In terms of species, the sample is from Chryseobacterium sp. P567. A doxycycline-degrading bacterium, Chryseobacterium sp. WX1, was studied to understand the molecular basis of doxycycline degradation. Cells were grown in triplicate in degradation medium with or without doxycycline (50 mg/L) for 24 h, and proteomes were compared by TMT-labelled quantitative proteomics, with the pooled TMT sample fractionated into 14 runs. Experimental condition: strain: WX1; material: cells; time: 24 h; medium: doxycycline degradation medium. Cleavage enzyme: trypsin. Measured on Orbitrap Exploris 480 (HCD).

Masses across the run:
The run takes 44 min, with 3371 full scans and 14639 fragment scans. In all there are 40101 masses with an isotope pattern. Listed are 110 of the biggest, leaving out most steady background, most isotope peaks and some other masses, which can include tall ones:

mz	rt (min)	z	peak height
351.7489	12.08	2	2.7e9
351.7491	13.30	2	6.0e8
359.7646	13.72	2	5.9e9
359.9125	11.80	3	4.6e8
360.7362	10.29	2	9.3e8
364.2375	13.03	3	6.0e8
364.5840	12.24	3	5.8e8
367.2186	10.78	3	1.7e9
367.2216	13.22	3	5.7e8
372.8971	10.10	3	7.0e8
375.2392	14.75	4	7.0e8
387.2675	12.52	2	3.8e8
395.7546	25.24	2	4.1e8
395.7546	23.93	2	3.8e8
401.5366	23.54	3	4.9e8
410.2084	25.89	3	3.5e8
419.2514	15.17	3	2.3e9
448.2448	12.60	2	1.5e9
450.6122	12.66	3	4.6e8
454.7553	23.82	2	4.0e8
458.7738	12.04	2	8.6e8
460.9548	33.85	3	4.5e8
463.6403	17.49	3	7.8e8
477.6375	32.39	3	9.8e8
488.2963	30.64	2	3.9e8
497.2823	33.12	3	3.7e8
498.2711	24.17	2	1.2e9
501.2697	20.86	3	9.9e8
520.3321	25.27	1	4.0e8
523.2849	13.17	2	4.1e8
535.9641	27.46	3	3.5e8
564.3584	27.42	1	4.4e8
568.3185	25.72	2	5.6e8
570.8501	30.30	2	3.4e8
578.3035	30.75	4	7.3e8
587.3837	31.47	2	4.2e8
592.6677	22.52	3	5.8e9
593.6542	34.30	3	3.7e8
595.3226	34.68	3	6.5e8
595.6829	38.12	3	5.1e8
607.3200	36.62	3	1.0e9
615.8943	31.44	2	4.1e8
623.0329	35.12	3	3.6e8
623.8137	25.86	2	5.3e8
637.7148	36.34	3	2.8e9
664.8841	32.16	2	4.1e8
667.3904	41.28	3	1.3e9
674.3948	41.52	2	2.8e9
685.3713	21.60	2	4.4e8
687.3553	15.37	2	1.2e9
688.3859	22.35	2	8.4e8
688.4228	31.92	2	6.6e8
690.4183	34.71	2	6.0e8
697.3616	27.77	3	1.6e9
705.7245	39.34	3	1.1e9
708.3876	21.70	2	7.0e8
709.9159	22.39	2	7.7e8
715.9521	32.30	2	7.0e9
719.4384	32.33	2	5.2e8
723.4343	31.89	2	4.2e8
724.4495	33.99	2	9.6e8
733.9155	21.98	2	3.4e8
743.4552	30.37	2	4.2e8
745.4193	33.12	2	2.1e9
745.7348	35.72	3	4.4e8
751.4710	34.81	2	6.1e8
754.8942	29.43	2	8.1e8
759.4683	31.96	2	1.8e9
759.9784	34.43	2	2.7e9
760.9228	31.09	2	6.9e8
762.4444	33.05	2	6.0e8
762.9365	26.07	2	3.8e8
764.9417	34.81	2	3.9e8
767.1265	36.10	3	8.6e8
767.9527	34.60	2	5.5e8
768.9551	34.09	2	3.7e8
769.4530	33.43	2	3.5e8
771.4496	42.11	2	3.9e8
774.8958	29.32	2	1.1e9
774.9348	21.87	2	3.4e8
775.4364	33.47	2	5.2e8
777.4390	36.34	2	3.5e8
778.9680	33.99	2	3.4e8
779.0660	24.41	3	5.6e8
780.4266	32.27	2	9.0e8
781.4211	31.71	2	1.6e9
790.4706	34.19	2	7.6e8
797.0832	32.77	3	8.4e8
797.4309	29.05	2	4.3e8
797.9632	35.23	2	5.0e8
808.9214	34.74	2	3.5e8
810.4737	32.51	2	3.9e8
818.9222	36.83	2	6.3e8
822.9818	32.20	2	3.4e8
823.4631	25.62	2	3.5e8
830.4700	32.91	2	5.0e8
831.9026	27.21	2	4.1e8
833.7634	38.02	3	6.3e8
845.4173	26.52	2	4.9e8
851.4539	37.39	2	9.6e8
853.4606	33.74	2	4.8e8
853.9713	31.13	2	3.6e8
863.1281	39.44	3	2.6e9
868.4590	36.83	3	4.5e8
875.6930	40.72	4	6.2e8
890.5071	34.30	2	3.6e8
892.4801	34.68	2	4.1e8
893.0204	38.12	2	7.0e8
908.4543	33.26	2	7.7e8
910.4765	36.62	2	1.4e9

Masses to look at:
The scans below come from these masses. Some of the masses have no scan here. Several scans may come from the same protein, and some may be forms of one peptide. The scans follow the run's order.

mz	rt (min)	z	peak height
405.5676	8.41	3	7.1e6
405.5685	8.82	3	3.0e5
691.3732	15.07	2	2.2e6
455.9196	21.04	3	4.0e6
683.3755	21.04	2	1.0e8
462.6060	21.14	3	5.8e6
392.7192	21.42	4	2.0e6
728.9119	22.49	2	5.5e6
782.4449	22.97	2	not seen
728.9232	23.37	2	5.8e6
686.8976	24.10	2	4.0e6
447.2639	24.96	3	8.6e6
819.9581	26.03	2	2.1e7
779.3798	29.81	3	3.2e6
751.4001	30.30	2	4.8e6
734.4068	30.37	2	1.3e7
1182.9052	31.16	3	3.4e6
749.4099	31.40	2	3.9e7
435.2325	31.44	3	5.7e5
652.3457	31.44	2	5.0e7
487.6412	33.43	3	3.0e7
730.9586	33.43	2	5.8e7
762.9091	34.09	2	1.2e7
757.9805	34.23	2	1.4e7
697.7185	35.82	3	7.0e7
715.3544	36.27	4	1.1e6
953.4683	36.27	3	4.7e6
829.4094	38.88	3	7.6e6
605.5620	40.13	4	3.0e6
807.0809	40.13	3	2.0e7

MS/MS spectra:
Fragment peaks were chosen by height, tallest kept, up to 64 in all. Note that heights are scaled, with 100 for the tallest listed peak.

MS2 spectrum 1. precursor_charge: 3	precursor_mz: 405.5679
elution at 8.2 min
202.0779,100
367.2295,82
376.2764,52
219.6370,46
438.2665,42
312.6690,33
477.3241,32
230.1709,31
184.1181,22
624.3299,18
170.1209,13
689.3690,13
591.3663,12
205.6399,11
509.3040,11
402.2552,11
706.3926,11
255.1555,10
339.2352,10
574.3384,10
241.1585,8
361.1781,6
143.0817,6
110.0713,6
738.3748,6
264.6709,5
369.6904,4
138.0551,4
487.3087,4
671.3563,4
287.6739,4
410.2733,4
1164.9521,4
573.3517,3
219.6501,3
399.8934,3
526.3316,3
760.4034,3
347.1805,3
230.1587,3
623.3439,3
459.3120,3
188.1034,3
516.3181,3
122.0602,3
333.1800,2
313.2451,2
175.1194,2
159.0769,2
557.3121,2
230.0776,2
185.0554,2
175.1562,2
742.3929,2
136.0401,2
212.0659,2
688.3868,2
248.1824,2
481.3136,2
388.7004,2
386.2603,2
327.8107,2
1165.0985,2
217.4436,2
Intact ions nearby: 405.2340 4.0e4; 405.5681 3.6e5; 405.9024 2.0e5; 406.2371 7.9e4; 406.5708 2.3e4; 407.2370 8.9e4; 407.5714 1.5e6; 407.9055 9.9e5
Suggested sequence: (+229.16)-HAAN(+0.98)NTK(+229.16)
Certainty: 99%
Alternatives: nothing close
From: Glycoside hydrolase family 97 protein (EU348_09380, A0A411DLZ4, Chryseobacterium indologenes)
Labelled peaks:
110.0713 imm. H
143.0817 AA internal
184.1181 b1++
219.6370 b2++
230.0776 N(+0.98)N internal
230.1587 y2-H2O++
230.1709 cleaved tag
255.1555 b3++
287.6739 y3-NH3++
312.6690 b4++
339.2352 a1
361.1781 b5-NH3++
367.2295 b1
369.6904 b5++
376.2764 y1
399.8934 p-NH3+++
410.2733 a2
438.2665 b2
459.3120 y2-H2O
477.3241 y2
481.3136 a3
509.3040 b3
573.3517 y3-H2O
574.3384 y3-NH3
591.3663 y3
624.3299 b4
688.3868 y4-H2O
689.3690 y4-NH3
706.3926 y4
738.3748 b5
760.4034 y5-NH3

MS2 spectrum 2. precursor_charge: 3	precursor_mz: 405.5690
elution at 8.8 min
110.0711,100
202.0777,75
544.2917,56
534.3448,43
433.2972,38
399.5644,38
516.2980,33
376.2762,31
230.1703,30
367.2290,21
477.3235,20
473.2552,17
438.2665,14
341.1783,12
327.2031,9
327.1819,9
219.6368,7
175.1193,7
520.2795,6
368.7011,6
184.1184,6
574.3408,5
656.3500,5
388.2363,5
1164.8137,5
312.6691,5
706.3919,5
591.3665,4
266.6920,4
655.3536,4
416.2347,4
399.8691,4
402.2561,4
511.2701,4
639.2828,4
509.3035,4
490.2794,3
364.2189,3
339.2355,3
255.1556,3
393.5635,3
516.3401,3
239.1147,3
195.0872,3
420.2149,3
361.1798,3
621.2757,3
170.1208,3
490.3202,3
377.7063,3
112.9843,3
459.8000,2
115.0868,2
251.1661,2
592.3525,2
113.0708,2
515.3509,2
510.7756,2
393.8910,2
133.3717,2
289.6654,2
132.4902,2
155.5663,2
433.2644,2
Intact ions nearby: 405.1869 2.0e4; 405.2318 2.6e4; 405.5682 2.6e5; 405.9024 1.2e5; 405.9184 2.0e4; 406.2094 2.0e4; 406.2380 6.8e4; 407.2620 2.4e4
Same precursor as scan 1. Recurring here: scan 1's b2++, b3, b3++, b4++, y1, y2, y3 and y4.
Suggested sequence: (+229.16)-HAAN(+0.98)NTK(+229.16)
Certainty: 95%
Alternatives: nothing close
From: Glycoside hydrolase family 97 protein (EU348_09380, A0A411DLZ4, Chryseobacterium indologenes)
Labelled peaks:
110.0711 imm. H
184.1184 b1++
219.6368 b2++
230.1703 cleaved tag
255.1556 b3++
312.6691 b4++
339.2355 a1
361.1798 b5-NH3++
367.2290 b1
376.2762 y1
399.5644 p-H2O+++
420.2149 b6++
438.2665 b2
477.3235 y2
509.3035 b3
574.3408 y3-NH3
591.3665 y3
706.3919 y4

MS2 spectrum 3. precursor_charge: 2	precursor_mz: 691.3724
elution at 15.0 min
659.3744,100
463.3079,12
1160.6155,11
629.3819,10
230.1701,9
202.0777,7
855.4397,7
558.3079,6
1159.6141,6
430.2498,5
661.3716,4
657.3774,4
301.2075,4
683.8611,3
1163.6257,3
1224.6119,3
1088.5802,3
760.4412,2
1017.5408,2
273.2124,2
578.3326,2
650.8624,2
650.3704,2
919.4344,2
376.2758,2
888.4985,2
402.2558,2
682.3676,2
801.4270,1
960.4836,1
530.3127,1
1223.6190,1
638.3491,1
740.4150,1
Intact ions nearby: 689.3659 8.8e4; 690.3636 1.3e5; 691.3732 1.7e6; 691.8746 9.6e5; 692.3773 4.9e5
Suggested sequence: (+229.16)-AEQVM(+15.99)DSK(+229.16)
Certainty: 99%
Alternatives: nothing close
From: Glycoside hydrolase family 97 protein (EU348_09380, A0A411DLZ4, Chryseobacterium indologenes)
Labelled peaks:
230.1701 cleaved tag
273.2124 a1
301.2075 b1
376.2758 y1
402.2558 a2
430.2498 b2
463.3079 y2
530.3127 a3
558.3079 b3
578.3326 y3
629.3819 a4
657.3774 b4
659.3744 p-CH4SO++
661.3716 y4-CH4SO
682.3676 p-H2O++
740.4150 b5-CH4SO
760.4412 y5-CH4SO
855.4397 b6-CH4SO
888.4985 y6-CH4SO
919.4344 b6
1017.5408 y7-CH4SO

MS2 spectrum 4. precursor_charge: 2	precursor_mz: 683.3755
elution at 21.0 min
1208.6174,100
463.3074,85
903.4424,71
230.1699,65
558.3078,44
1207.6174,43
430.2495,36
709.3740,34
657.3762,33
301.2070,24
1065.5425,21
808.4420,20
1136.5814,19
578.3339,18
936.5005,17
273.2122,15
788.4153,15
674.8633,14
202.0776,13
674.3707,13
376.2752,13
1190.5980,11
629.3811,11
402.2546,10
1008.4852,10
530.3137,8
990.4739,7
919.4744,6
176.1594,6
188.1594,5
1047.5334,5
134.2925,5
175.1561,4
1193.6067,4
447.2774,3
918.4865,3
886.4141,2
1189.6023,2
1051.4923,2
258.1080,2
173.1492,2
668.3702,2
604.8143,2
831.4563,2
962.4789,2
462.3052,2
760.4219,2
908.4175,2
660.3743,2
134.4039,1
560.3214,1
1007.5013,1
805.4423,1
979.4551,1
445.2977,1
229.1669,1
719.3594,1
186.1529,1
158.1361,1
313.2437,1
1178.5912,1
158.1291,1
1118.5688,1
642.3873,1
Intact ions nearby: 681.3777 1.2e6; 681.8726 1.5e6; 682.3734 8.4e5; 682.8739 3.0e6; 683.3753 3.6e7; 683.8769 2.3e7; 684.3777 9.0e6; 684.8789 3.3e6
Relative to scan 3, the neutral mass is about 15.99 Da lighter. Shared peaks include that scan's b1, b2, b3, b4, y1, y2 and y3. Shifted by that mass: that scan's b6 to 903.4424.
Suggested sequence: (+229.16)-AEQVMDSK(+229.16)
Certainty: 99%
Alternatives: nothing close
From: Glycoside hydrolase family 97 protein (EU348_09380, A0A411DLZ4, Chryseobacterium indologenes)
Labelled peaks:
230.1699 cleaved tag
258.1080 EQ internal
273.2122 a1
301.2070 b1
376.2752 y1
402.2546 a2
430.2495 b2
445.2977 y2-H2O
463.3074 y2
530.3137 a3
558.3078 b3
560.3214 y3-H2O
578.3339 y3
629.3811 a4
657.3762 b4
674.3707 p-H2O++
674.8633 p-NH3++
709.3740 y4
760.4219 a5
788.4153 b5
808.4420 y5
886.4141 b6-NH3
903.4424 b6
918.4865 y6-H2O
919.4744 y6-NH3
936.5005 y6
962.4789 a7
990.4739 b7
1047.5334 y7-H2O
1065.5425 y7

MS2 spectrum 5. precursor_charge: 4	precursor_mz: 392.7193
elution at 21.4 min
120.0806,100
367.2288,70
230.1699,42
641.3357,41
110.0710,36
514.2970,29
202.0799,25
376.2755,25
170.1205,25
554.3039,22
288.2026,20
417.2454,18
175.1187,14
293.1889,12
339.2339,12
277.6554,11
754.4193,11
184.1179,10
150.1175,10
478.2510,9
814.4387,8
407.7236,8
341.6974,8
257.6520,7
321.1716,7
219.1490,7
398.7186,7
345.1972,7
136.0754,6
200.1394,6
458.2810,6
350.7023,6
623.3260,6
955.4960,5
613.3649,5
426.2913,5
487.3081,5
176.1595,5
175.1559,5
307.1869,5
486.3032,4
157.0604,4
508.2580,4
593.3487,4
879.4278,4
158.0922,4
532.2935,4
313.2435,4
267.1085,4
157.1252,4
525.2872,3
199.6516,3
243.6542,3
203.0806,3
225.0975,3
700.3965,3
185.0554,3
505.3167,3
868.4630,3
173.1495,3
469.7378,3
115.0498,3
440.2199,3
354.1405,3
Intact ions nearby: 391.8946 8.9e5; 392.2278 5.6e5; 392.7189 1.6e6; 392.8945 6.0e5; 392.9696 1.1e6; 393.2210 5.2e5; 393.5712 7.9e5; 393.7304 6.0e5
Suggested sequence: (+229.16)-HFVSNISHELR
Certainty: 99%
Alternatives: nothing close
From: histidine kinase (EU348_05780, A0A411DK31, Chryseobacterium indologenes)
Labelled peaks:
110.0710 imm. H
120.0806 imm. F
158.0922 y1-NH3
175.1187 y1
184.1179 b1++
202.0799 SN internal
203.0806 SN internal 13C
225.0975 SH internal
230.1699 cleaved tag
257.6520 b2++
267.1085 HE internal
277.6554 y4++
288.2026 y2
307.1869 b3++
321.1716 y5++
339.2339 a1
341.6974 b4-H2O++
350.7023 b4++
354.1405 SHE internal
367.2288 b1
398.7186 b5-H2O++
407.7236 b5++
417.2454 y3
469.7378 y8-NH3++
478.2510 y8++
486.3032 a2
514.2970 b2
554.3039 y4
613.3649 b3
623.3260 y5-H2O
641.3357 y5
700.3965 b4
754.4193 y6
814.4387 b5
868.4630 y7
955.4960 y8

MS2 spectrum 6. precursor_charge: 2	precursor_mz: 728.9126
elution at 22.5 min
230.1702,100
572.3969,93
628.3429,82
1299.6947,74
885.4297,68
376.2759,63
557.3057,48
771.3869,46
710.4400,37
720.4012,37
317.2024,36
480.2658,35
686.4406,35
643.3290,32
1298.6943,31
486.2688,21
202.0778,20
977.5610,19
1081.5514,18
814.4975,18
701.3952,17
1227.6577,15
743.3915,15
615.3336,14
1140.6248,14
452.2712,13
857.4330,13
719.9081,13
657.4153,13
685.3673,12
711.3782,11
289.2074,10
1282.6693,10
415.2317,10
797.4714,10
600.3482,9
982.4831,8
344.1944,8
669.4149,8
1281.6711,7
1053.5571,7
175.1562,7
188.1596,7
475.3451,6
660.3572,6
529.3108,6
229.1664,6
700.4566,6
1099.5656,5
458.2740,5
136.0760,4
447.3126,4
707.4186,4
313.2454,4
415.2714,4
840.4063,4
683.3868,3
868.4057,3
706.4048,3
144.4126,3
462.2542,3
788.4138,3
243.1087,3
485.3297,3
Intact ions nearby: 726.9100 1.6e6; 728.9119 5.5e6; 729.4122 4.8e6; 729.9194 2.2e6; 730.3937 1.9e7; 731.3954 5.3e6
Suggested sequence: (+229.16)-SYYQNPVK(+229.16)
Certainty: 99%
Alternatives: nothing close
From: Transcription antitermination protein NusB (EU348_01975, A0A411DHY2, Chryseobacterium indologenes)
Labelled peaks:
136.0760 imm. Y
230.1702 cleaved tag
243.1087 QN internal
289.2074 a1
317.2024 b1
376.2759 y1
452.2712 a2
462.2542 b2-H2O
475.3451 y2
480.2658 b2
572.3969 y3
615.3336 a3
643.3290 b3
669.4149 y4-NH3
686.4406 y4
719.9081 p-H2O++
720.4012 p-NH3++
743.3915 a4
771.3869 b4
797.4714 y5-NH3
814.4975 y5
857.4330 a5
868.4057 b5-NH3
885.4297 b5
977.5610 y6
982.4831 b6
1053.5571 a7
1081.5514 b7
1140.6248 y7

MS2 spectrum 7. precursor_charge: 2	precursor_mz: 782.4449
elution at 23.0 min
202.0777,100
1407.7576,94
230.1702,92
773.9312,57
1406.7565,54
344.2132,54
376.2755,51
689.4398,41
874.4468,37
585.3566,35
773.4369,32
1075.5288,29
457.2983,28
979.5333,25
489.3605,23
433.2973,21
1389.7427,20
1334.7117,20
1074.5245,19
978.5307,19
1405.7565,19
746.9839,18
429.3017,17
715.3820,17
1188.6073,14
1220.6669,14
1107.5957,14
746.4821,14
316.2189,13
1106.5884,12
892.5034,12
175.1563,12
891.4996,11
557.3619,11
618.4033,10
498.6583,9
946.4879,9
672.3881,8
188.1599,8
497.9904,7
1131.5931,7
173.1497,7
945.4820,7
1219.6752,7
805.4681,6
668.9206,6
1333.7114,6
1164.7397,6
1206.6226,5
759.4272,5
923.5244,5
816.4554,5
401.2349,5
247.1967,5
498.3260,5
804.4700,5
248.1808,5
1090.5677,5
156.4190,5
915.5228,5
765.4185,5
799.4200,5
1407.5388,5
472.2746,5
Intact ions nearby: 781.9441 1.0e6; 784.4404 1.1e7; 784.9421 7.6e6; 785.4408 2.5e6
Suggested sequence: (+229.16)-NLQSSDAELK(+229.16) selected as M+1
Certainty: 99%
Alternatives: nothing close
From: RND family efflux transporter, MFP subunit (SAMN05421785_11294, A0A1N7QK70, Chryseobacterium gambrini)
Labelled peaks:
230.1702 cleaved tag
316.2189 a1
344.2132 b1
376.2755 y1
429.3017 a2
457.2983 b2
489.3605 y2
557.3619 a3
585.3566 b3
618.4033 y3
672.3881 b4
689.4398 y4
759.4272 b5
773.4369 p-NH3++
804.4700 y5
805.4681 y5 13C
874.4468 b6
891.4996 y6
892.5034 y6 13C
945.4820 b7
946.4879 b7 13C
978.5307 y7
979.5333 y7 13C
1074.5245 b8
1075.5288 b8 13C
1106.5884 y8
1107.5957 y8 13C
1219.6752 y9

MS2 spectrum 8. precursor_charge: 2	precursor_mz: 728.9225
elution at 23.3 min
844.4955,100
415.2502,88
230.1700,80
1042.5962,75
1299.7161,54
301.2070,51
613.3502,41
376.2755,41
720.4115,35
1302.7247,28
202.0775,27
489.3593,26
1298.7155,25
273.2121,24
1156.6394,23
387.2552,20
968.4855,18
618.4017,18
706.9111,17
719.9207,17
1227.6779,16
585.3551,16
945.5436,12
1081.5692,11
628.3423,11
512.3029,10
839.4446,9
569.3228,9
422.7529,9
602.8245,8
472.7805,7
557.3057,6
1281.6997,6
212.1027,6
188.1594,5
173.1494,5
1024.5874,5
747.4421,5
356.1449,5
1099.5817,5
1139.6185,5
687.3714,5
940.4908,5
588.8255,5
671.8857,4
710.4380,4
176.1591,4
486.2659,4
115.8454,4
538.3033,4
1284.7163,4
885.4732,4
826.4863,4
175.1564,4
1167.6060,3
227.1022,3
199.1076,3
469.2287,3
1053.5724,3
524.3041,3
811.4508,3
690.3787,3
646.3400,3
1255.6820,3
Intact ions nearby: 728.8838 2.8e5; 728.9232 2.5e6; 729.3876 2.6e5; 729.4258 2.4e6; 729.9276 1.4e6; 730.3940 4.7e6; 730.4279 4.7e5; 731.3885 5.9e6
Suggested sequence: (+229.16)-ANPTPEELK(+229.16)
Certainty: 99%
Alternatives: nothing close
From: Peptidase M61 (EU348_15740, A0A411DQB2, Chryseobacterium indologenes)
Labelled peaks:
199.1076 PT internal
212.1027 NP internal
227.1022 PE internal
230.1700 cleaved tag
273.2121 a1
301.2070 b1
356.1449 PEE internal
376.2755 y1
387.2552 a2
415.2502 b2
422.7529 y5++
469.2287 PEEL internal
489.3593 y2
512.3029 b3
585.3551 a4
613.3502 b4
618.4017 y3
719.9207 p-H2O++
720.4115 p-NH3++
747.4421 y4
811.4508 a6
826.4863 y5-H2O
839.4446 b6
844.4955 y5
940.4908 a7
945.5436 y6
968.4855 b7
1024.5874 y7-H2O
1042.5962 y7
1053.5724 a8
1081.5692 b8
1139.6185 y8-NH3
1156.6394 y8

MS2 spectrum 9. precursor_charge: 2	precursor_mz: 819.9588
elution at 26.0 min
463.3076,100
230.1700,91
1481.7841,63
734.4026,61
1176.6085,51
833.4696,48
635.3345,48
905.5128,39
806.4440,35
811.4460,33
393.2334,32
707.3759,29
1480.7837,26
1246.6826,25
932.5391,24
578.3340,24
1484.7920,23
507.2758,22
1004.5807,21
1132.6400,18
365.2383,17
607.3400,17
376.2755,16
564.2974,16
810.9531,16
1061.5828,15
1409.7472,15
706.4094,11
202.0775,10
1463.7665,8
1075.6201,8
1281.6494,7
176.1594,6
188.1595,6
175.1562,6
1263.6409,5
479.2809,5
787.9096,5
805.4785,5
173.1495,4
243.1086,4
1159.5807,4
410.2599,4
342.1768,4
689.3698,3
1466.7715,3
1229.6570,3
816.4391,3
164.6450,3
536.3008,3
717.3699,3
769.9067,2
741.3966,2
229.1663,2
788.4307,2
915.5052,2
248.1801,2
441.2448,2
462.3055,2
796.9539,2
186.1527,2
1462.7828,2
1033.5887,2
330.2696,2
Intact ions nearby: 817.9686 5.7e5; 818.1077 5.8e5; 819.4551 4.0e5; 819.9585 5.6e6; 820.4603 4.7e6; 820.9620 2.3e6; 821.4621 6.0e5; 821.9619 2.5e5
Suggested sequence: (+229.16)-YNGAVVVEDSK(+229.16)
Certainty: 99%
Alternatives: nothing close
From: Glycoside hydrolase family 97 protein (EU348_09380, A0A411DLZ4, Chryseobacterium indologenes)
Labelled peaks:
230.1700 cleaved tag
243.1086 NGA internal
342.1768 NGAV internal
365.2383 a1
376.2755 y1
393.2334 b1
463.3076 y2
479.2809 a2
507.2758 b2
536.3008 a3
564.2974 b3
578.3340 y3
607.3400 a4
635.3345 b4
689.3698 y4-H2O
706.4094 a5
707.3759 y4
717.3699 b5-NH3
734.4026 b5
788.4307 y5-H2O
805.4785 a6
806.4440 y5
810.9531 p-H2O++
811.4460 p-NH3++
816.4391 b6-NH3
833.4696 b6
905.5128 y6
915.5052 b7-NH3
932.5391 b7
1004.5807 y7
1033.5887 a8
1061.5828 b8
1075.6201 y8
1132.6400 y9
1159.5807 b9-NH3
1176.6085 b9
1229.6570 y10-NH3
1246.6826 y10
1263.6409 b10

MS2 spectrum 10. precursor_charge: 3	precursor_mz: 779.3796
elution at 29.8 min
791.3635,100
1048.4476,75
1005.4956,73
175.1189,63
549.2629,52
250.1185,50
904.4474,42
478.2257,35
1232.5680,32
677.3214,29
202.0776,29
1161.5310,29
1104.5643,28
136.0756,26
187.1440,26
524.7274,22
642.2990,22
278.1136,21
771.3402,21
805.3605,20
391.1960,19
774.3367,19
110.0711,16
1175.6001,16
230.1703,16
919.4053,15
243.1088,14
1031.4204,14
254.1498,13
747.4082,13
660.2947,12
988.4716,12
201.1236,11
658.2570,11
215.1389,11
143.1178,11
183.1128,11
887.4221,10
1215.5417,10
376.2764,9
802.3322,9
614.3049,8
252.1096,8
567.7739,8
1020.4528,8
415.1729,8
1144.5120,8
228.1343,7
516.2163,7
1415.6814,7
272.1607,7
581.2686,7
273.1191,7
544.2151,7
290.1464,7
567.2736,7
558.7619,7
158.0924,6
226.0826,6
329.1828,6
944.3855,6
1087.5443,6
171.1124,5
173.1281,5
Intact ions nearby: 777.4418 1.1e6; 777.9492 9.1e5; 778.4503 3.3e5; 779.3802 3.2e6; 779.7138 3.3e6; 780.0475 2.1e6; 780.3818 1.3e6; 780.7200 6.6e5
Suggested sequence: NYINHYNELAVTLNQASTDR
Certainty: 99%
Alternatives: nothing close
From: Glycoside hydrolase family 97 protein (EU348_09380, A0A411DLZ4, Chryseobacterium indologenes)
Labelled peaks:
110.0711 imm. H
136.0756 imm. Y
143.1178 AV-CO internal
158.0924 y1-NH3
171.1124 AV internal
173.1281 VT-CO internal
175.1189 y1
183.1128 VT-H2O internal
187.1440 TL-CO internal
201.1236 VT internal
215.1389 TL internal
228.1343 IN internal
243.1088 NQ internal
250.1185 a2
252.1096 NH internal
254.1498 AVT-H2O internal
272.1607 AVT internal
273.1191 y2-NH3
278.1136 b2
290.1464 y2
329.1828 TLN internal
391.1960 b3
415.1729 NHY internal
478.2257 y4
516.2163 b8-NH3++
524.7274 b8++
544.2151 HYNE internal
549.2629 y5
581.2686 b9++
614.3049 a5
642.2990 b5
660.2947 y6-NH3
677.3214 y6
774.3367 y7-NH3
791.3635 y7
805.3605 b6
887.4221 y8-NH3
904.4474 y8
919.4053 b7
988.4716 y9-NH3
1005.4956 y9
1020.4528 a8
1031.4204 b8-NH3
1048.4476 b8
1087.5443 y10-NH3
1104.5643 y10
1144.5120 b9-NH3
1161.5310 b9
1175.6001 y11
1215.5417 b10-NH3
1232.5680 b10

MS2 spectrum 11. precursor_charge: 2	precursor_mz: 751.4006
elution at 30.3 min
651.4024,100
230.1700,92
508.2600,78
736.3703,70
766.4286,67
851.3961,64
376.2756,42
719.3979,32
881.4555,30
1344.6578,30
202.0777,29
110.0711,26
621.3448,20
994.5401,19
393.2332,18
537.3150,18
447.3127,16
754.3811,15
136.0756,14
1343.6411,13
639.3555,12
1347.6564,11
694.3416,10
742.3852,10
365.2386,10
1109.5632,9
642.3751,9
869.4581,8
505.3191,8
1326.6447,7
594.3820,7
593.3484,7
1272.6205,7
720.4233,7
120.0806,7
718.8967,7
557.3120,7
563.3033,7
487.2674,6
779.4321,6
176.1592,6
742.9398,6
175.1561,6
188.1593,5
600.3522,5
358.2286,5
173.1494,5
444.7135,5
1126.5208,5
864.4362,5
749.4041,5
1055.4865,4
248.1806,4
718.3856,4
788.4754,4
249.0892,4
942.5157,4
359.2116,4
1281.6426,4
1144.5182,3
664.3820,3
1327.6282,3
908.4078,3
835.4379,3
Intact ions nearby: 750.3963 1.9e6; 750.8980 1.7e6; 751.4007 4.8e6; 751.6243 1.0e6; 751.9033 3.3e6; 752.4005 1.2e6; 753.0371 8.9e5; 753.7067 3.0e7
Suggested sequence: (+229.16)-YDLN(+0.98)N(+0.98)GFAK(+229.16)
Certainty: 99%
Alternatives: nothing close
From: Glycoside hydrolase family 97 protein (EU348_09380, A0A411DLZ4, Chryseobacterium indologenes)
Labelled peaks:
120.0806 imm. F
136.0756 imm. Y
230.1700 cleaved tag
365.2386 a1
376.2756 y1
393.2332 b1
447.3127 y2
508.2600 b2
593.3484 a3
594.3820 y3
621.3448 b3
651.4024 y4
736.3703 b4
749.4041 y5-NH3
766.4286 y5
851.3961 b5
864.4362 y6-NH3
881.4555 y6
994.5401 y7
1055.4865 b7
1109.5632 y8
1126.5208 b8

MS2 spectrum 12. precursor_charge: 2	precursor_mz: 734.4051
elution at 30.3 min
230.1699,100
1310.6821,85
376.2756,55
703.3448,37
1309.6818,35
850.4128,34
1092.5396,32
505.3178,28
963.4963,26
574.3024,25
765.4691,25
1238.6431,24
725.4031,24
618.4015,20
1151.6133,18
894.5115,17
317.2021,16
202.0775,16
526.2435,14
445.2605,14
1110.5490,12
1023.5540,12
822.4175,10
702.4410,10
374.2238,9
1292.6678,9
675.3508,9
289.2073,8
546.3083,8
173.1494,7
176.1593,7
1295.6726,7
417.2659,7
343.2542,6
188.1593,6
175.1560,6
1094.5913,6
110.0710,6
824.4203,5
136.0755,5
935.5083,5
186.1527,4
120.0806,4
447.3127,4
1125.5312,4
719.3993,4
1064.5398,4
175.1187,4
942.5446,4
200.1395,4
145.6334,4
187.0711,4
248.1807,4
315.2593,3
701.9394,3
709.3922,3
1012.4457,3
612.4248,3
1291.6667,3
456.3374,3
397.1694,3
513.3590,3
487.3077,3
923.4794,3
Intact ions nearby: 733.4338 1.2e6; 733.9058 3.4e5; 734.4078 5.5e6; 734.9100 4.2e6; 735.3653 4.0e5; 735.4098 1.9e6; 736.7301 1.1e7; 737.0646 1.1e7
Suggested sequence: (+229.16)-SGAEEFLEK(+229.16)
Certainty: 99%
Alternatives: nothing close
From: Chaperone protein HtpG (htpG, A0A411DU22, Chryseobacterium indologenes)
Labelled peaks:
120.0806 imm. F
230.1699 cleaved tag
289.2073 a1
317.2021 b1
374.2238 b2
376.2756 y1
417.2659 a3
445.2605 b3
487.3077 y2-H2O
505.3178 y2
546.3083 a4
574.3024 b4
618.4015 y3
675.3508 a5
703.3448 b5
725.4031 p-H2O++
765.4691 y4
822.4175 a6
850.4128 b6
894.5115 y5
935.5083 a7
963.4963 b7
1023.5540 y6
1064.5398 a8
1092.5396 b8
1094.5913 y7
1151.6133 y8

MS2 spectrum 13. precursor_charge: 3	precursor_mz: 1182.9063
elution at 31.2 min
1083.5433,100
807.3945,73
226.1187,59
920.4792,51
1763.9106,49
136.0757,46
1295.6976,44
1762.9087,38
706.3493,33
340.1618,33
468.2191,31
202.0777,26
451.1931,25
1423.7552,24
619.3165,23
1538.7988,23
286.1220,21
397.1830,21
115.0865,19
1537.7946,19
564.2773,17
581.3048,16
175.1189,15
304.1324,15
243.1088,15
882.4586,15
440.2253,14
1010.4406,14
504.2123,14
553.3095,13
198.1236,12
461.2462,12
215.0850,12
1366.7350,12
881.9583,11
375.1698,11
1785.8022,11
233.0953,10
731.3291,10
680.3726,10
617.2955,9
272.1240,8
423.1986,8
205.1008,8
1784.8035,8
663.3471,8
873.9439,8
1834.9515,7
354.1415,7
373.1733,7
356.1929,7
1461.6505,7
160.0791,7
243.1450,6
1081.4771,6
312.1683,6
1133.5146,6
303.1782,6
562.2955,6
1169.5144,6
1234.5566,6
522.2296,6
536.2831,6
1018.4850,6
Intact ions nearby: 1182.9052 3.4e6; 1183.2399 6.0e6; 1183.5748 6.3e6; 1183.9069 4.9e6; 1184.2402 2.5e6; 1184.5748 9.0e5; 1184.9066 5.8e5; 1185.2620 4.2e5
Suggested sequence: none found

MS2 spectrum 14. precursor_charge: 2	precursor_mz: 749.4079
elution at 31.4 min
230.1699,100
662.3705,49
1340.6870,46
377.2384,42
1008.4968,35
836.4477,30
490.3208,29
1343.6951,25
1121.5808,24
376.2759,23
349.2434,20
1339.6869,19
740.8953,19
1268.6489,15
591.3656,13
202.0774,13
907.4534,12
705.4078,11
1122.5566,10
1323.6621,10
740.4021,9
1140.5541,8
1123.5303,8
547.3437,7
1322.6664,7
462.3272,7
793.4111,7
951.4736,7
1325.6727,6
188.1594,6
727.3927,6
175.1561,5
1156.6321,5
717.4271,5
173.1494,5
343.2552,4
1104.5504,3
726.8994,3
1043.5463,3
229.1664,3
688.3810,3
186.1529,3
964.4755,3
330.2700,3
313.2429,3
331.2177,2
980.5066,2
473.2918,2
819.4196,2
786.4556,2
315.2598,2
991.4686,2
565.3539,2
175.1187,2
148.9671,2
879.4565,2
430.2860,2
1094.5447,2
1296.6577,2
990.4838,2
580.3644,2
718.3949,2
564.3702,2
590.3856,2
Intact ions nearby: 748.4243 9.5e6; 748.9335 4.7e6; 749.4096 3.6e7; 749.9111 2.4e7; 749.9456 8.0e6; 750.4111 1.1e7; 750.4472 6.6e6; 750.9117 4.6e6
Suggested sequence: (+229.16)-FLGDMNTNK(+229.16)
Certainty: 99%
Alternatives: nothing close
From: Peptidase M61 (EU348_15740, A0A411DQB2, Chryseobacterium indologenes)
Labelled peaks:
230.1699 cleaved tag
349.2434 a1
376.2759 y1
377.2384 b1
462.3272 a2
473.2918 y2-NH3
490.3208 b2
547.3437 b3
591.3656 y3
662.3705 b4
688.3810 y4-NH3
705.4078 y4
740.4021 p-H2O++
740.8953 p-NH3++
793.4111 b5
819.4196 y5-NH3
836.4477 y5
879.4565 a6
907.4534 b6
951.4736 y6
980.5066 a7
990.4838 b7-H2O
991.4686 b7-NH3
1008.4968 b7
1121.5808 y8

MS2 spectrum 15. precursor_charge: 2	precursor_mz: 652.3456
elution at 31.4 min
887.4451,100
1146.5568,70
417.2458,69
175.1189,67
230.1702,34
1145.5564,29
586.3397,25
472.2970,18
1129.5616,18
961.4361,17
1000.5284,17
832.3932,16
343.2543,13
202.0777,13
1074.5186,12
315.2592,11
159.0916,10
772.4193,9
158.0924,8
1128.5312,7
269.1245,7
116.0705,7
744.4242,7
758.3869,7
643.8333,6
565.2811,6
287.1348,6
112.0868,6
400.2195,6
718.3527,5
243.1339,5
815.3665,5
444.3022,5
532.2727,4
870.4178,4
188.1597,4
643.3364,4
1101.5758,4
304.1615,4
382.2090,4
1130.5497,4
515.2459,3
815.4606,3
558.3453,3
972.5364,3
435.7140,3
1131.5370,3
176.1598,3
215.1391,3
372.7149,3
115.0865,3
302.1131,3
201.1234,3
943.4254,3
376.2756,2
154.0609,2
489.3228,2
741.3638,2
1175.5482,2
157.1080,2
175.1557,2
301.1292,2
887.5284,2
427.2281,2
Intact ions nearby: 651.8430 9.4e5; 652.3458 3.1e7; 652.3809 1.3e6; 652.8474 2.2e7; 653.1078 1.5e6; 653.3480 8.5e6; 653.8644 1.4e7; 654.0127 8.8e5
Suggested sequence: (+229.16)-LENWDLER
Certainty: 99%
Alternatives: nothing close
From: Transcription antitermination protein NusB (EU348_01975, A0A411DHY2, Chryseobacterium indologenes)
Labelled peaks:
112.0868 imm. R-NH3
157.1080 y1-H2O
158.0924 y1-NH3
159.0916 imm. W
175.1189 y1
215.1391 LE-CO internal
230.1702 cleaved tag
243.1339 LE internal
287.1348 y2-NH3
301.1292 NW internal
302.1131 WD internal
304.1615 y2
315.2592 a1
343.2543 b1
400.2195 y3-NH3
417.2458 y3
444.3022 a2
472.2970 b2
515.2459 y4-NH3
532.2727 y4
558.3453 a3
586.3397 b3
643.3364 p-H2O++
643.8333 p-NH3++
718.3527 y5
744.4242 a4
772.4193 b4
815.3665 y6-NH3
832.3932 y6
870.4178 b5-NH3
887.4451 b5
943.4254 y7-H2O
961.4361 y7
972.5364 a6
1000.5284 b6

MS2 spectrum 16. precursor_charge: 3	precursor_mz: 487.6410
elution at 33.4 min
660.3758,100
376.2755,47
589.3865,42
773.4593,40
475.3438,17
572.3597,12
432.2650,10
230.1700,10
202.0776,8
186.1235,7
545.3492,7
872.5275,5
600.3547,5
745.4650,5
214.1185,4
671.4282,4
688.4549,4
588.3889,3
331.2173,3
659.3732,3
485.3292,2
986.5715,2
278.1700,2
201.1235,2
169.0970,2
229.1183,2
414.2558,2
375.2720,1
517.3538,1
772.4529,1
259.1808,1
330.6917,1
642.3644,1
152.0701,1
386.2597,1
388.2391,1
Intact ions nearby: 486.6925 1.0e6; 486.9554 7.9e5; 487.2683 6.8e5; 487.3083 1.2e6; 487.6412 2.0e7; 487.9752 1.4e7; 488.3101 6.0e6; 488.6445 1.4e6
Suggested sequence: (+229.16)-TTIDLVNVK(+229.16)
Certainty: 99%
Alternatives: nothing close
From: Peptidase M61 (EU348_15740, A0A411DQB2, Chryseobacterium indologenes)
Labelled peaks:
186.1235 VN-CO internal
201.1235 ID-CO internal
214.1185 VN internal
229.1183 ID internal
230.1700 cleaved tag
331.2173 b1
376.2755 y1
414.2558 b2-H2O
432.2650 b2
475.3438 y2
517.3538 a3
545.3492 b3
572.3597 y3-NH3
589.3865 y3
642.3644 b4-H2O
660.3758 b4
671.4282 y4-NH3
688.4549 y4
745.4650 a5
773.4593 b5
872.5275 b6
986.5715 b7

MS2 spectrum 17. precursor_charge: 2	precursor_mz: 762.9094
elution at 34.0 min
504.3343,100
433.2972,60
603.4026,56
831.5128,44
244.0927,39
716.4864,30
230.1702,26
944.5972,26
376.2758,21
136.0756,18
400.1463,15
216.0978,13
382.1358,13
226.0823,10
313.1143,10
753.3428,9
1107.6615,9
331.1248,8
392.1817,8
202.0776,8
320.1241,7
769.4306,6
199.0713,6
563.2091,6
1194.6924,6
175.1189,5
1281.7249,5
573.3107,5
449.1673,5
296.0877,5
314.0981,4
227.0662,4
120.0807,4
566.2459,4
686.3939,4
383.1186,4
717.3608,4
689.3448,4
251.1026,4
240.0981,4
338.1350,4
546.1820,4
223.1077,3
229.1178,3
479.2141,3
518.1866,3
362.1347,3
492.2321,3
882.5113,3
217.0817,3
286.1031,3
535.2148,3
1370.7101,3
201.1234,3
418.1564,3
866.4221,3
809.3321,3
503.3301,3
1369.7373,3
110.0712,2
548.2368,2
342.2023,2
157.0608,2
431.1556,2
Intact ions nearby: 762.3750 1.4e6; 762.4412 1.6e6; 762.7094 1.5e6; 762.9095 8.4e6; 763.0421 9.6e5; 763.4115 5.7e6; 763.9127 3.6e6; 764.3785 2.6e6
Suggested sequence: NESSYLDLVAGK(+229.16)
Certainty: 99%
Alternatives: nothing close
From: TatD family deoxyribonuclease (EU348_16930, A0A411DQW3, Chryseobacterium indologenes)
Labelled peaks:
136.0756 imm. Y
199.0713 ES-H2O internal
201.1234 LD-CO internal
216.0978 a2
217.0817 ES internal
223.1077 SY-CO internal
226.0823 b2-H2O
227.0662 b2-NH3
229.1178 LD internal
230.1702 cleaved tag
244.0927 b2
251.1026 SY internal
313.1143 b3-H2O
314.0981 b3-NH3
320.1241 SSY-H2O internal
331.1248 b3
338.1350 SSY internal
342.2023 LDL internal
376.2758 y1
392.1817 YLD internal
400.1463 b4-H2O
418.1564 b4
433.2972 y2
479.2141 SYLD internal
504.3343 y3
563.2091 b5-H2O
603.4026 y4
716.4864 y5
809.3321 b7
831.5128 y6
944.5972 y7
1107.6615 y8
1194.6924 y9
1281.7249 y10

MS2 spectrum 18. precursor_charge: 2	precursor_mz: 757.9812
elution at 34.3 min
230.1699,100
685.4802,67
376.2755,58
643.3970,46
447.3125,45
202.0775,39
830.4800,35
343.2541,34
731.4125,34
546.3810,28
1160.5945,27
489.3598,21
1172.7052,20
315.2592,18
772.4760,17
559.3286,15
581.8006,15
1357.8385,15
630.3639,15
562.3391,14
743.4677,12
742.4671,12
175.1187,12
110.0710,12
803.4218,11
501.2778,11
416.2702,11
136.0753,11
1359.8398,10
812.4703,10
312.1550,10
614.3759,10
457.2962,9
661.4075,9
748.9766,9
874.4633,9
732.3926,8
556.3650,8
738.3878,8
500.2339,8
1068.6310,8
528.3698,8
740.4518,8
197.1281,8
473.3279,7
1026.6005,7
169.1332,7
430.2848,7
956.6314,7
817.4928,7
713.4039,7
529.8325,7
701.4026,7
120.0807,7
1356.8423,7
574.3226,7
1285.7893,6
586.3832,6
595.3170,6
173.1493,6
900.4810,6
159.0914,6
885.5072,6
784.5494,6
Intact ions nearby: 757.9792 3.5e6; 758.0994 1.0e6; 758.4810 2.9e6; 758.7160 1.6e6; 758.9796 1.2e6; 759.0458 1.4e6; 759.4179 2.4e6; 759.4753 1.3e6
Suggested sequence: (+229.16)-ISEATVPVLK(+229.16)
Certainty: 99%
Alternatives: nothing close
From: TlpA family protein disulfide reductase (EU348_02095, A0A411DI17, Chryseobacterium indologenes)
Labelled peaks:
230.1699 cleaved tag
315.2592 a1
343.2541 b1
376.2755 y1
430.2848 b2
489.3598 y2
559.3286 b3
630.3639 b4
685.4802 y4
713.4039 b5-H2O
731.4125 b5
748.9766 p-H2O++
784.5494 y5
812.4703 b6-H2O
830.4800 b6
956.6314 y7
1026.6005 b8
1172.7052 y9

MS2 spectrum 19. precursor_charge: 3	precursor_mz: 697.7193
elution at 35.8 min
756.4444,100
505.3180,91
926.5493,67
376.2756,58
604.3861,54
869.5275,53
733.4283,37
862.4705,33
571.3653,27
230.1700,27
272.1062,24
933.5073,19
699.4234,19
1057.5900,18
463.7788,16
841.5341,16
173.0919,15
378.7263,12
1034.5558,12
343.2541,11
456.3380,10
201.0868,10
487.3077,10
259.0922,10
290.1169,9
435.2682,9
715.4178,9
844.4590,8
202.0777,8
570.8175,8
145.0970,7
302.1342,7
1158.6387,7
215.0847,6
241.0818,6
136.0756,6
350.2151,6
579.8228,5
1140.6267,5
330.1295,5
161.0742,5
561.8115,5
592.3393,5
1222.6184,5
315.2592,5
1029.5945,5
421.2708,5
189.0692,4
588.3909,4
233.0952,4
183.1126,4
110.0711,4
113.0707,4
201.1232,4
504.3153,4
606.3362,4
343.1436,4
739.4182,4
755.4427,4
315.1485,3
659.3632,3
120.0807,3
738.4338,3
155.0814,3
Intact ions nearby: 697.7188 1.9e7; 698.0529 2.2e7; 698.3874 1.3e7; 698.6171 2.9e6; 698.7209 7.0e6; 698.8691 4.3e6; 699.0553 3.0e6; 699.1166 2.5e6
Suggested sequence: no reliable match

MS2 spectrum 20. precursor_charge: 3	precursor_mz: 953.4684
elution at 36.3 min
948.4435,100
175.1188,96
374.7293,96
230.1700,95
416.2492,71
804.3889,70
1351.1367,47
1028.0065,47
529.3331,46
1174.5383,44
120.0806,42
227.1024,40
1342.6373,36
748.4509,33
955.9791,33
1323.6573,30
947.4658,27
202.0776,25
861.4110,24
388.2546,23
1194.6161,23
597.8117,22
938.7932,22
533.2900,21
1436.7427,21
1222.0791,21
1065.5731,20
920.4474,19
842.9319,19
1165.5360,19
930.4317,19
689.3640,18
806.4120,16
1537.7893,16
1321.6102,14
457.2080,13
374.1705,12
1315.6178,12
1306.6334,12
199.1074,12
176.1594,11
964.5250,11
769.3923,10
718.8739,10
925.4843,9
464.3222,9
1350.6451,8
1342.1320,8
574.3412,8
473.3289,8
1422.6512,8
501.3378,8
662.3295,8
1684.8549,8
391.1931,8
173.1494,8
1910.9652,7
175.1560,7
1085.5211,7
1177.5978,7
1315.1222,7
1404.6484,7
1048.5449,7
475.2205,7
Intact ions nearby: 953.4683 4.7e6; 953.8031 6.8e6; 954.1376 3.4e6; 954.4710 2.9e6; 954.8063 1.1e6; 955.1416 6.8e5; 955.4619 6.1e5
Suggested sequence: (+229.16)-WIC(+57.02)DGSPEFTLEETTDK(+229.16)TDR
Certainty: 99%
Alternatives: nothing close
From: Chaperone protein HtpG (htpG, A0A411DU22, Chryseobacterium indologenes)
Labelled peaks:
120.0806 imm. F
175.1188 y1
199.1074 PE-CO internal
227.1024 PE internal
230.1700 cleaved tag
374.1705 y3-NH3
374.7293 y4++
388.2546 a1
391.1931 y3
416.2492 b1
475.2205 PEFT internal
501.3378 a2
529.3331 b2
533.2900 y7++
574.3412 TDK(+229.16) internal
597.8117 y8++
662.3295 y9++
689.3640 b3
718.8739 y10++
748.4509 y4
769.3923 y11++
804.3889 b4
842.9319 y12++
861.4110 b5
920.4474 a6
930.4317 b6-H2O
947.4658 p-H2O+++
948.4435 b6
955.9791 y14++
964.5250 y6
1028.0065 y16++
1048.5449 y7-NH3
1065.5731 y7
1085.5211 y17++
1165.5360 y18++
1174.5383 b8
1177.5978 y8-NH3
1194.6161 y8
1222.0791 y19++
1306.6334 y9-NH3
1321.6102 b9
1323.6573 y9
1342.6373 b19++
1404.6484 b10-H2O
1422.6512 b10
1436.7427 y10
1537.7893 y11
1684.8549 y12
1910.9652 y14

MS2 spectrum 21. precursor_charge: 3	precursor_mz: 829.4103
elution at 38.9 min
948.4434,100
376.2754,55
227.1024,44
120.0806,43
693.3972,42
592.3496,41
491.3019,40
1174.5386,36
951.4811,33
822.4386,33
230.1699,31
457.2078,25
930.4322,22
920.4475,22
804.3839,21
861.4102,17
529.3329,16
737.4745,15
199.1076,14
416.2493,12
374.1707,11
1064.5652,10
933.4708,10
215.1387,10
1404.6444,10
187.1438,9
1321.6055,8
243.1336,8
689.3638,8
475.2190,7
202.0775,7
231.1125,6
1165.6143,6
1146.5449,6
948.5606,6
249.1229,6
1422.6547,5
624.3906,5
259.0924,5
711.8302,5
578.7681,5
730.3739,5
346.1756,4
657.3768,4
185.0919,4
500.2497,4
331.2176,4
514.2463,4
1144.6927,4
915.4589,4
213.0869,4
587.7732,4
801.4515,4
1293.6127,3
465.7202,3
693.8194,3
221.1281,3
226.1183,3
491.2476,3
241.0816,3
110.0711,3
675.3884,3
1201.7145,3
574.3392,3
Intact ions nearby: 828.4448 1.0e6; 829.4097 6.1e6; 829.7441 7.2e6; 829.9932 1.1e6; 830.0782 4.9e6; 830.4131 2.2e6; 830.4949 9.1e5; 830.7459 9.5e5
Relative to scan 20, the neutral mass is about 372.17 Da lighter. Shared peaks include scan 20's b2, b3, b4, b5, b6, b8, b9 and b10. Shifted by that mass: that scan's y4 to 376.2754 (y1 here), y6 to 592.3496 (y3 here), y7 to 693.3972 (y4 here), y8 to 822.4386 (y5 here), y9 to 951.4811 (y6 here).
Suggested sequence: (+229.16)-WIC(+57.02)DGSPEFTLEETTDK(+229.16)
Certainty: 99%
Alternatives: nothing close
From: Chaperone protein HtpG (htpG, A0A411DU22, Chryseobacterium indologenes)
Labelled peaks:
120.0806 imm. F
185.0919 SP internal
187.1438 TL-CO internal
199.1076 PE-CO internal
215.1387 TL internal
221.1281 FT-CO internal
227.1024 PE internal
230.1699 cleaved tag
231.1125 FT-H2O internal
241.0816 EE-H2O internal
243.1336 LE internal
249.1229 FT internal
259.0924 EE internal
374.1707 PEF internal
376.2754 y1
416.2493 b1
475.2190 PEFT internal
491.2476 EFTL internal
491.3019 y2
529.3329 b2
574.3392 y3-H2O
592.3496 y3
675.3884 y4-H2O
689.3638 b3
693.3972 y4
804.3839 b4
822.4386 y5
861.4102 b5
920.4475 a6
930.4322 b6-H2O
933.4708 y6-H2O
948.4434 b6
951.4811 y6
1064.5652 y7
1146.5449 a8
1165.6143 y8
1174.5386 b8
1293.6127 a9
1321.6055 b9
1404.6444 b10-H2O
1422.6547 b10

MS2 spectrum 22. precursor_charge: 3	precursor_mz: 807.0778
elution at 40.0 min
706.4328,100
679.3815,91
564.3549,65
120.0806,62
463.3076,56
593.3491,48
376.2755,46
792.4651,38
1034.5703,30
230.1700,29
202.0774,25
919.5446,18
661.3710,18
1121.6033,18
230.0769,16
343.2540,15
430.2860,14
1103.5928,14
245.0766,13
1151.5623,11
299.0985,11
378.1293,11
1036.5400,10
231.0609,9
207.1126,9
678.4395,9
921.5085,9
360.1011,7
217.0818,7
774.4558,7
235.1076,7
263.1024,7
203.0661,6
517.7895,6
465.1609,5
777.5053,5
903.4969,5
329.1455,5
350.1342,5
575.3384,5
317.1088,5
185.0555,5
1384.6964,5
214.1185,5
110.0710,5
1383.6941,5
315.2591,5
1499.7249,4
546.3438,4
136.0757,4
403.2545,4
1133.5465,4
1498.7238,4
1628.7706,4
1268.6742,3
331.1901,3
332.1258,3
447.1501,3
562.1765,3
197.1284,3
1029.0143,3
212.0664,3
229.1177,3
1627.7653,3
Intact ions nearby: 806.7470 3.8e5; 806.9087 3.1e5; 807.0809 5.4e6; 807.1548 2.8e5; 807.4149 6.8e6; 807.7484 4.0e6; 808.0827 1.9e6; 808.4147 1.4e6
Suggested sequence: (+229.16)-ISYLVNDSFDDELDTSK(+229.16)
Certainty: 99%
Alternatives: nothing close
From: Peptidase M61 (EU348_15740, A0A411DQB2, Chryseobacterium indologenes)
Labelled peaks:
120.0806 imm. F
136.0757 imm. Y
185.0555 DS-H2O internal
203.0661 DS internal
207.1126 SF-CO internal
214.1185 VN internal
217.0818 DT internal
229.1177 LD internal
230.0769 ND internal
230.1700 cleaved tag
231.0609 DD internal
235.1076 SF internal
245.0766 DE internal
263.1024 FD internal
299.0985 NDS-H2O internal
315.2591 a1
317.1088 NDS internal
329.1455 VND internal
331.1901 y4-H2O++
332.1258 DSF-H2O internal
343.2540 b1
350.1342 DSF internal
360.1011 DDE internal
376.2755 y1
378.1293 FDD internal
430.2860 b2
463.3076 y2
465.1609 DSFD internal
546.3438 y3-H2O
564.3549 y3
575.3384 b3-H2O
593.3491 b3
661.3710 y4-H2O
678.4395 a4
679.3815 y4
706.4328 b4
774.4558 y5-H2O
792.4651 y5
903.4969 y6-H2O
919.5446 b6
921.5085 y6
1034.5703 b7
1036.5400 y7
1103.5928 b8-H2O
1121.6033 b8
1133.5465 y8-H2O
1151.5623 y8
1268.6742 b9
1383.6941 b10
1384.6964 b10 13C
1498.7238 b11
1499.7249 b11 13C
1627.7653 b12
1628.7706 b12 13C

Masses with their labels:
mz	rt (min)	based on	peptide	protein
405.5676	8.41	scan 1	(+229.16)-HAAN(+0.98)NTK(+229.16)	Glycoside hydrolase family 97 protein (A0A411DLZ4)
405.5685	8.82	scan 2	(+229.16)-HAAN(+0.98)NTK(+229.16)	Glycoside hydrolase family 97 protein (A0A411DLZ4)
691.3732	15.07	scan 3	(+229.16)-AEQVM(+15.99)DSK(+229.16)	Glycoside hydrolase family 97 protein (A0A411DLZ4)
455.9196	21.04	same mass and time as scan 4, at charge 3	(+229.16)-AEQVMDSK(+229.16)	Glycoside hydrolase family 97 protein (A0A411DLZ4)
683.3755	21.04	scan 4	(+229.16)-AEQVMDSK(+229.16)	Glycoside hydrolase family 97 protein (A0A411DLZ4)
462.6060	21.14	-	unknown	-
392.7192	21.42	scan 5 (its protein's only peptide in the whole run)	(+229.16)-HFVSNISHELR	histidine kinase (A0A411DK31) (rests on one peptide)
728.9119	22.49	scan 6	(+229.16)-SYYQNPVK(+229.16)	Transcription antitermination protein NusB (A0A411DHY2)
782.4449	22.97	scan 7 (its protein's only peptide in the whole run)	(+229.16)-NLQSSDAELK(+229.16) selected as M+1	RND family efflux transporter, MFP subunit (A0A1N7QK70) (rests on one peptide)
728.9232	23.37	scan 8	(+229.16)-ANPTPEELK(+229.16)	Peptidase M61 (A0A411DQB2)
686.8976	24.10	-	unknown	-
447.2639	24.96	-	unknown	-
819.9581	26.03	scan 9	(+229.16)-YNGAVVVEDSK(+229.16)	Glycoside hydrolase family 97 protein (A0A411DLZ4)
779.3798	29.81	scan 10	NYINHYNELAVTLNQASTDR	Glycoside hydrolase family 97 protein (A0A411DLZ4)
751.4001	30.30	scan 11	(+229.16)-YDLN(+0.98)N(+0.98)GFAK(+229.16)	Glycoside hydrolase family 97 protein (A0A411DLZ4)
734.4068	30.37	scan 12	(+229.16)-SGAEEFLEK(+229.16)	htpG
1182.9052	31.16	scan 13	unknown	-
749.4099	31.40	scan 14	(+229.16)-FLGDMNTNK(+229.16)	Peptidase M61 (A0A411DQB2)
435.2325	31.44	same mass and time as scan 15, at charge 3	(+229.16)-LENWDLER	Transcription antitermination protein NusB (A0A411DHY2)
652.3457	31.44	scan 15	(+229.16)-LENWDLER	Transcription antitermination protein NusB (A0A411DHY2)
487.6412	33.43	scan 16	(+229.16)-TTIDLVNVK(+229.16)	Peptidase M61 (A0A411DQB2)
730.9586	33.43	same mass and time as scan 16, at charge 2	(+229.16)-TTIDLVNVK(+229.16)	Peptidase M61 (A0A411DQB2)
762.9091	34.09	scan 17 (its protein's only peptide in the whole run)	NESSYLDLVAGK(+229.16)	TatD family deoxyribonuclease (A0A411DQW3) (rests on one peptide)
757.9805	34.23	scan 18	(+229.16)-ISEATVPVLK(+229.16)	TlpA family protein disulfide reductase (A0A411DI17)
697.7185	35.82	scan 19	unknown	-
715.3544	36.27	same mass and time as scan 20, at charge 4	(+229.16)-WIC(+57.02)DGSPEFTLEETTDK(+229.16)TDR	htpG
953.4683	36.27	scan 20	(+229.16)-WIC(+57.02)DGSPEFTLEETTDK(+229.16)TDR	htpG
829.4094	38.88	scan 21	(+229.16)-WIC(+57.02)DGSPEFTLEETTDK(+229.16)	htpG
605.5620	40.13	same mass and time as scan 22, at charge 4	(+229.16)-ISYLVNDSFDDELDTSK(+229.16)	Peptidase M61 (A0A411DQB2)
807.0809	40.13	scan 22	(+229.16)-ISYLVNDSFDDELDTSK(+229.16)	Peptidase M61 (A0A411DQB2)

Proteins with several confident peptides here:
- Scans 1, 2, 3, 4, 9, 10 and 11: 5 peptides of Glycoside hydrolase family 97 protein (EU348_09380, A0A411DLZ4, Chryseobacterium indologenes). These scans cover residues 47-57, 82-90, 111-130, 290-297 and 357-363 of its 718 residues.
- Scans 6 and 15: 2 peptides of Transcription antitermination protein NusB (EU348_01975, A0A411DHY2, Chryseobacterium indologenes). These scans cover residues 17-24 and 233-240 of its 301 residues.
- Scans 8, 14, 16 and 22: 4 peptides of Peptidase M61 (EU348_15740, A0A411DQB2, Chryseobacterium indologenes). These scans cover residues 23-31, 104-120, 245-253 and 600-608 of its 618 residues.
- Scans 12, 20 and 21: 3 peptides of Chaperone protein HtpG (htpG, A0A411DU22, Chryseobacterium indologenes). These scans cover residues 96-104 and 147-166 of its 630 residues.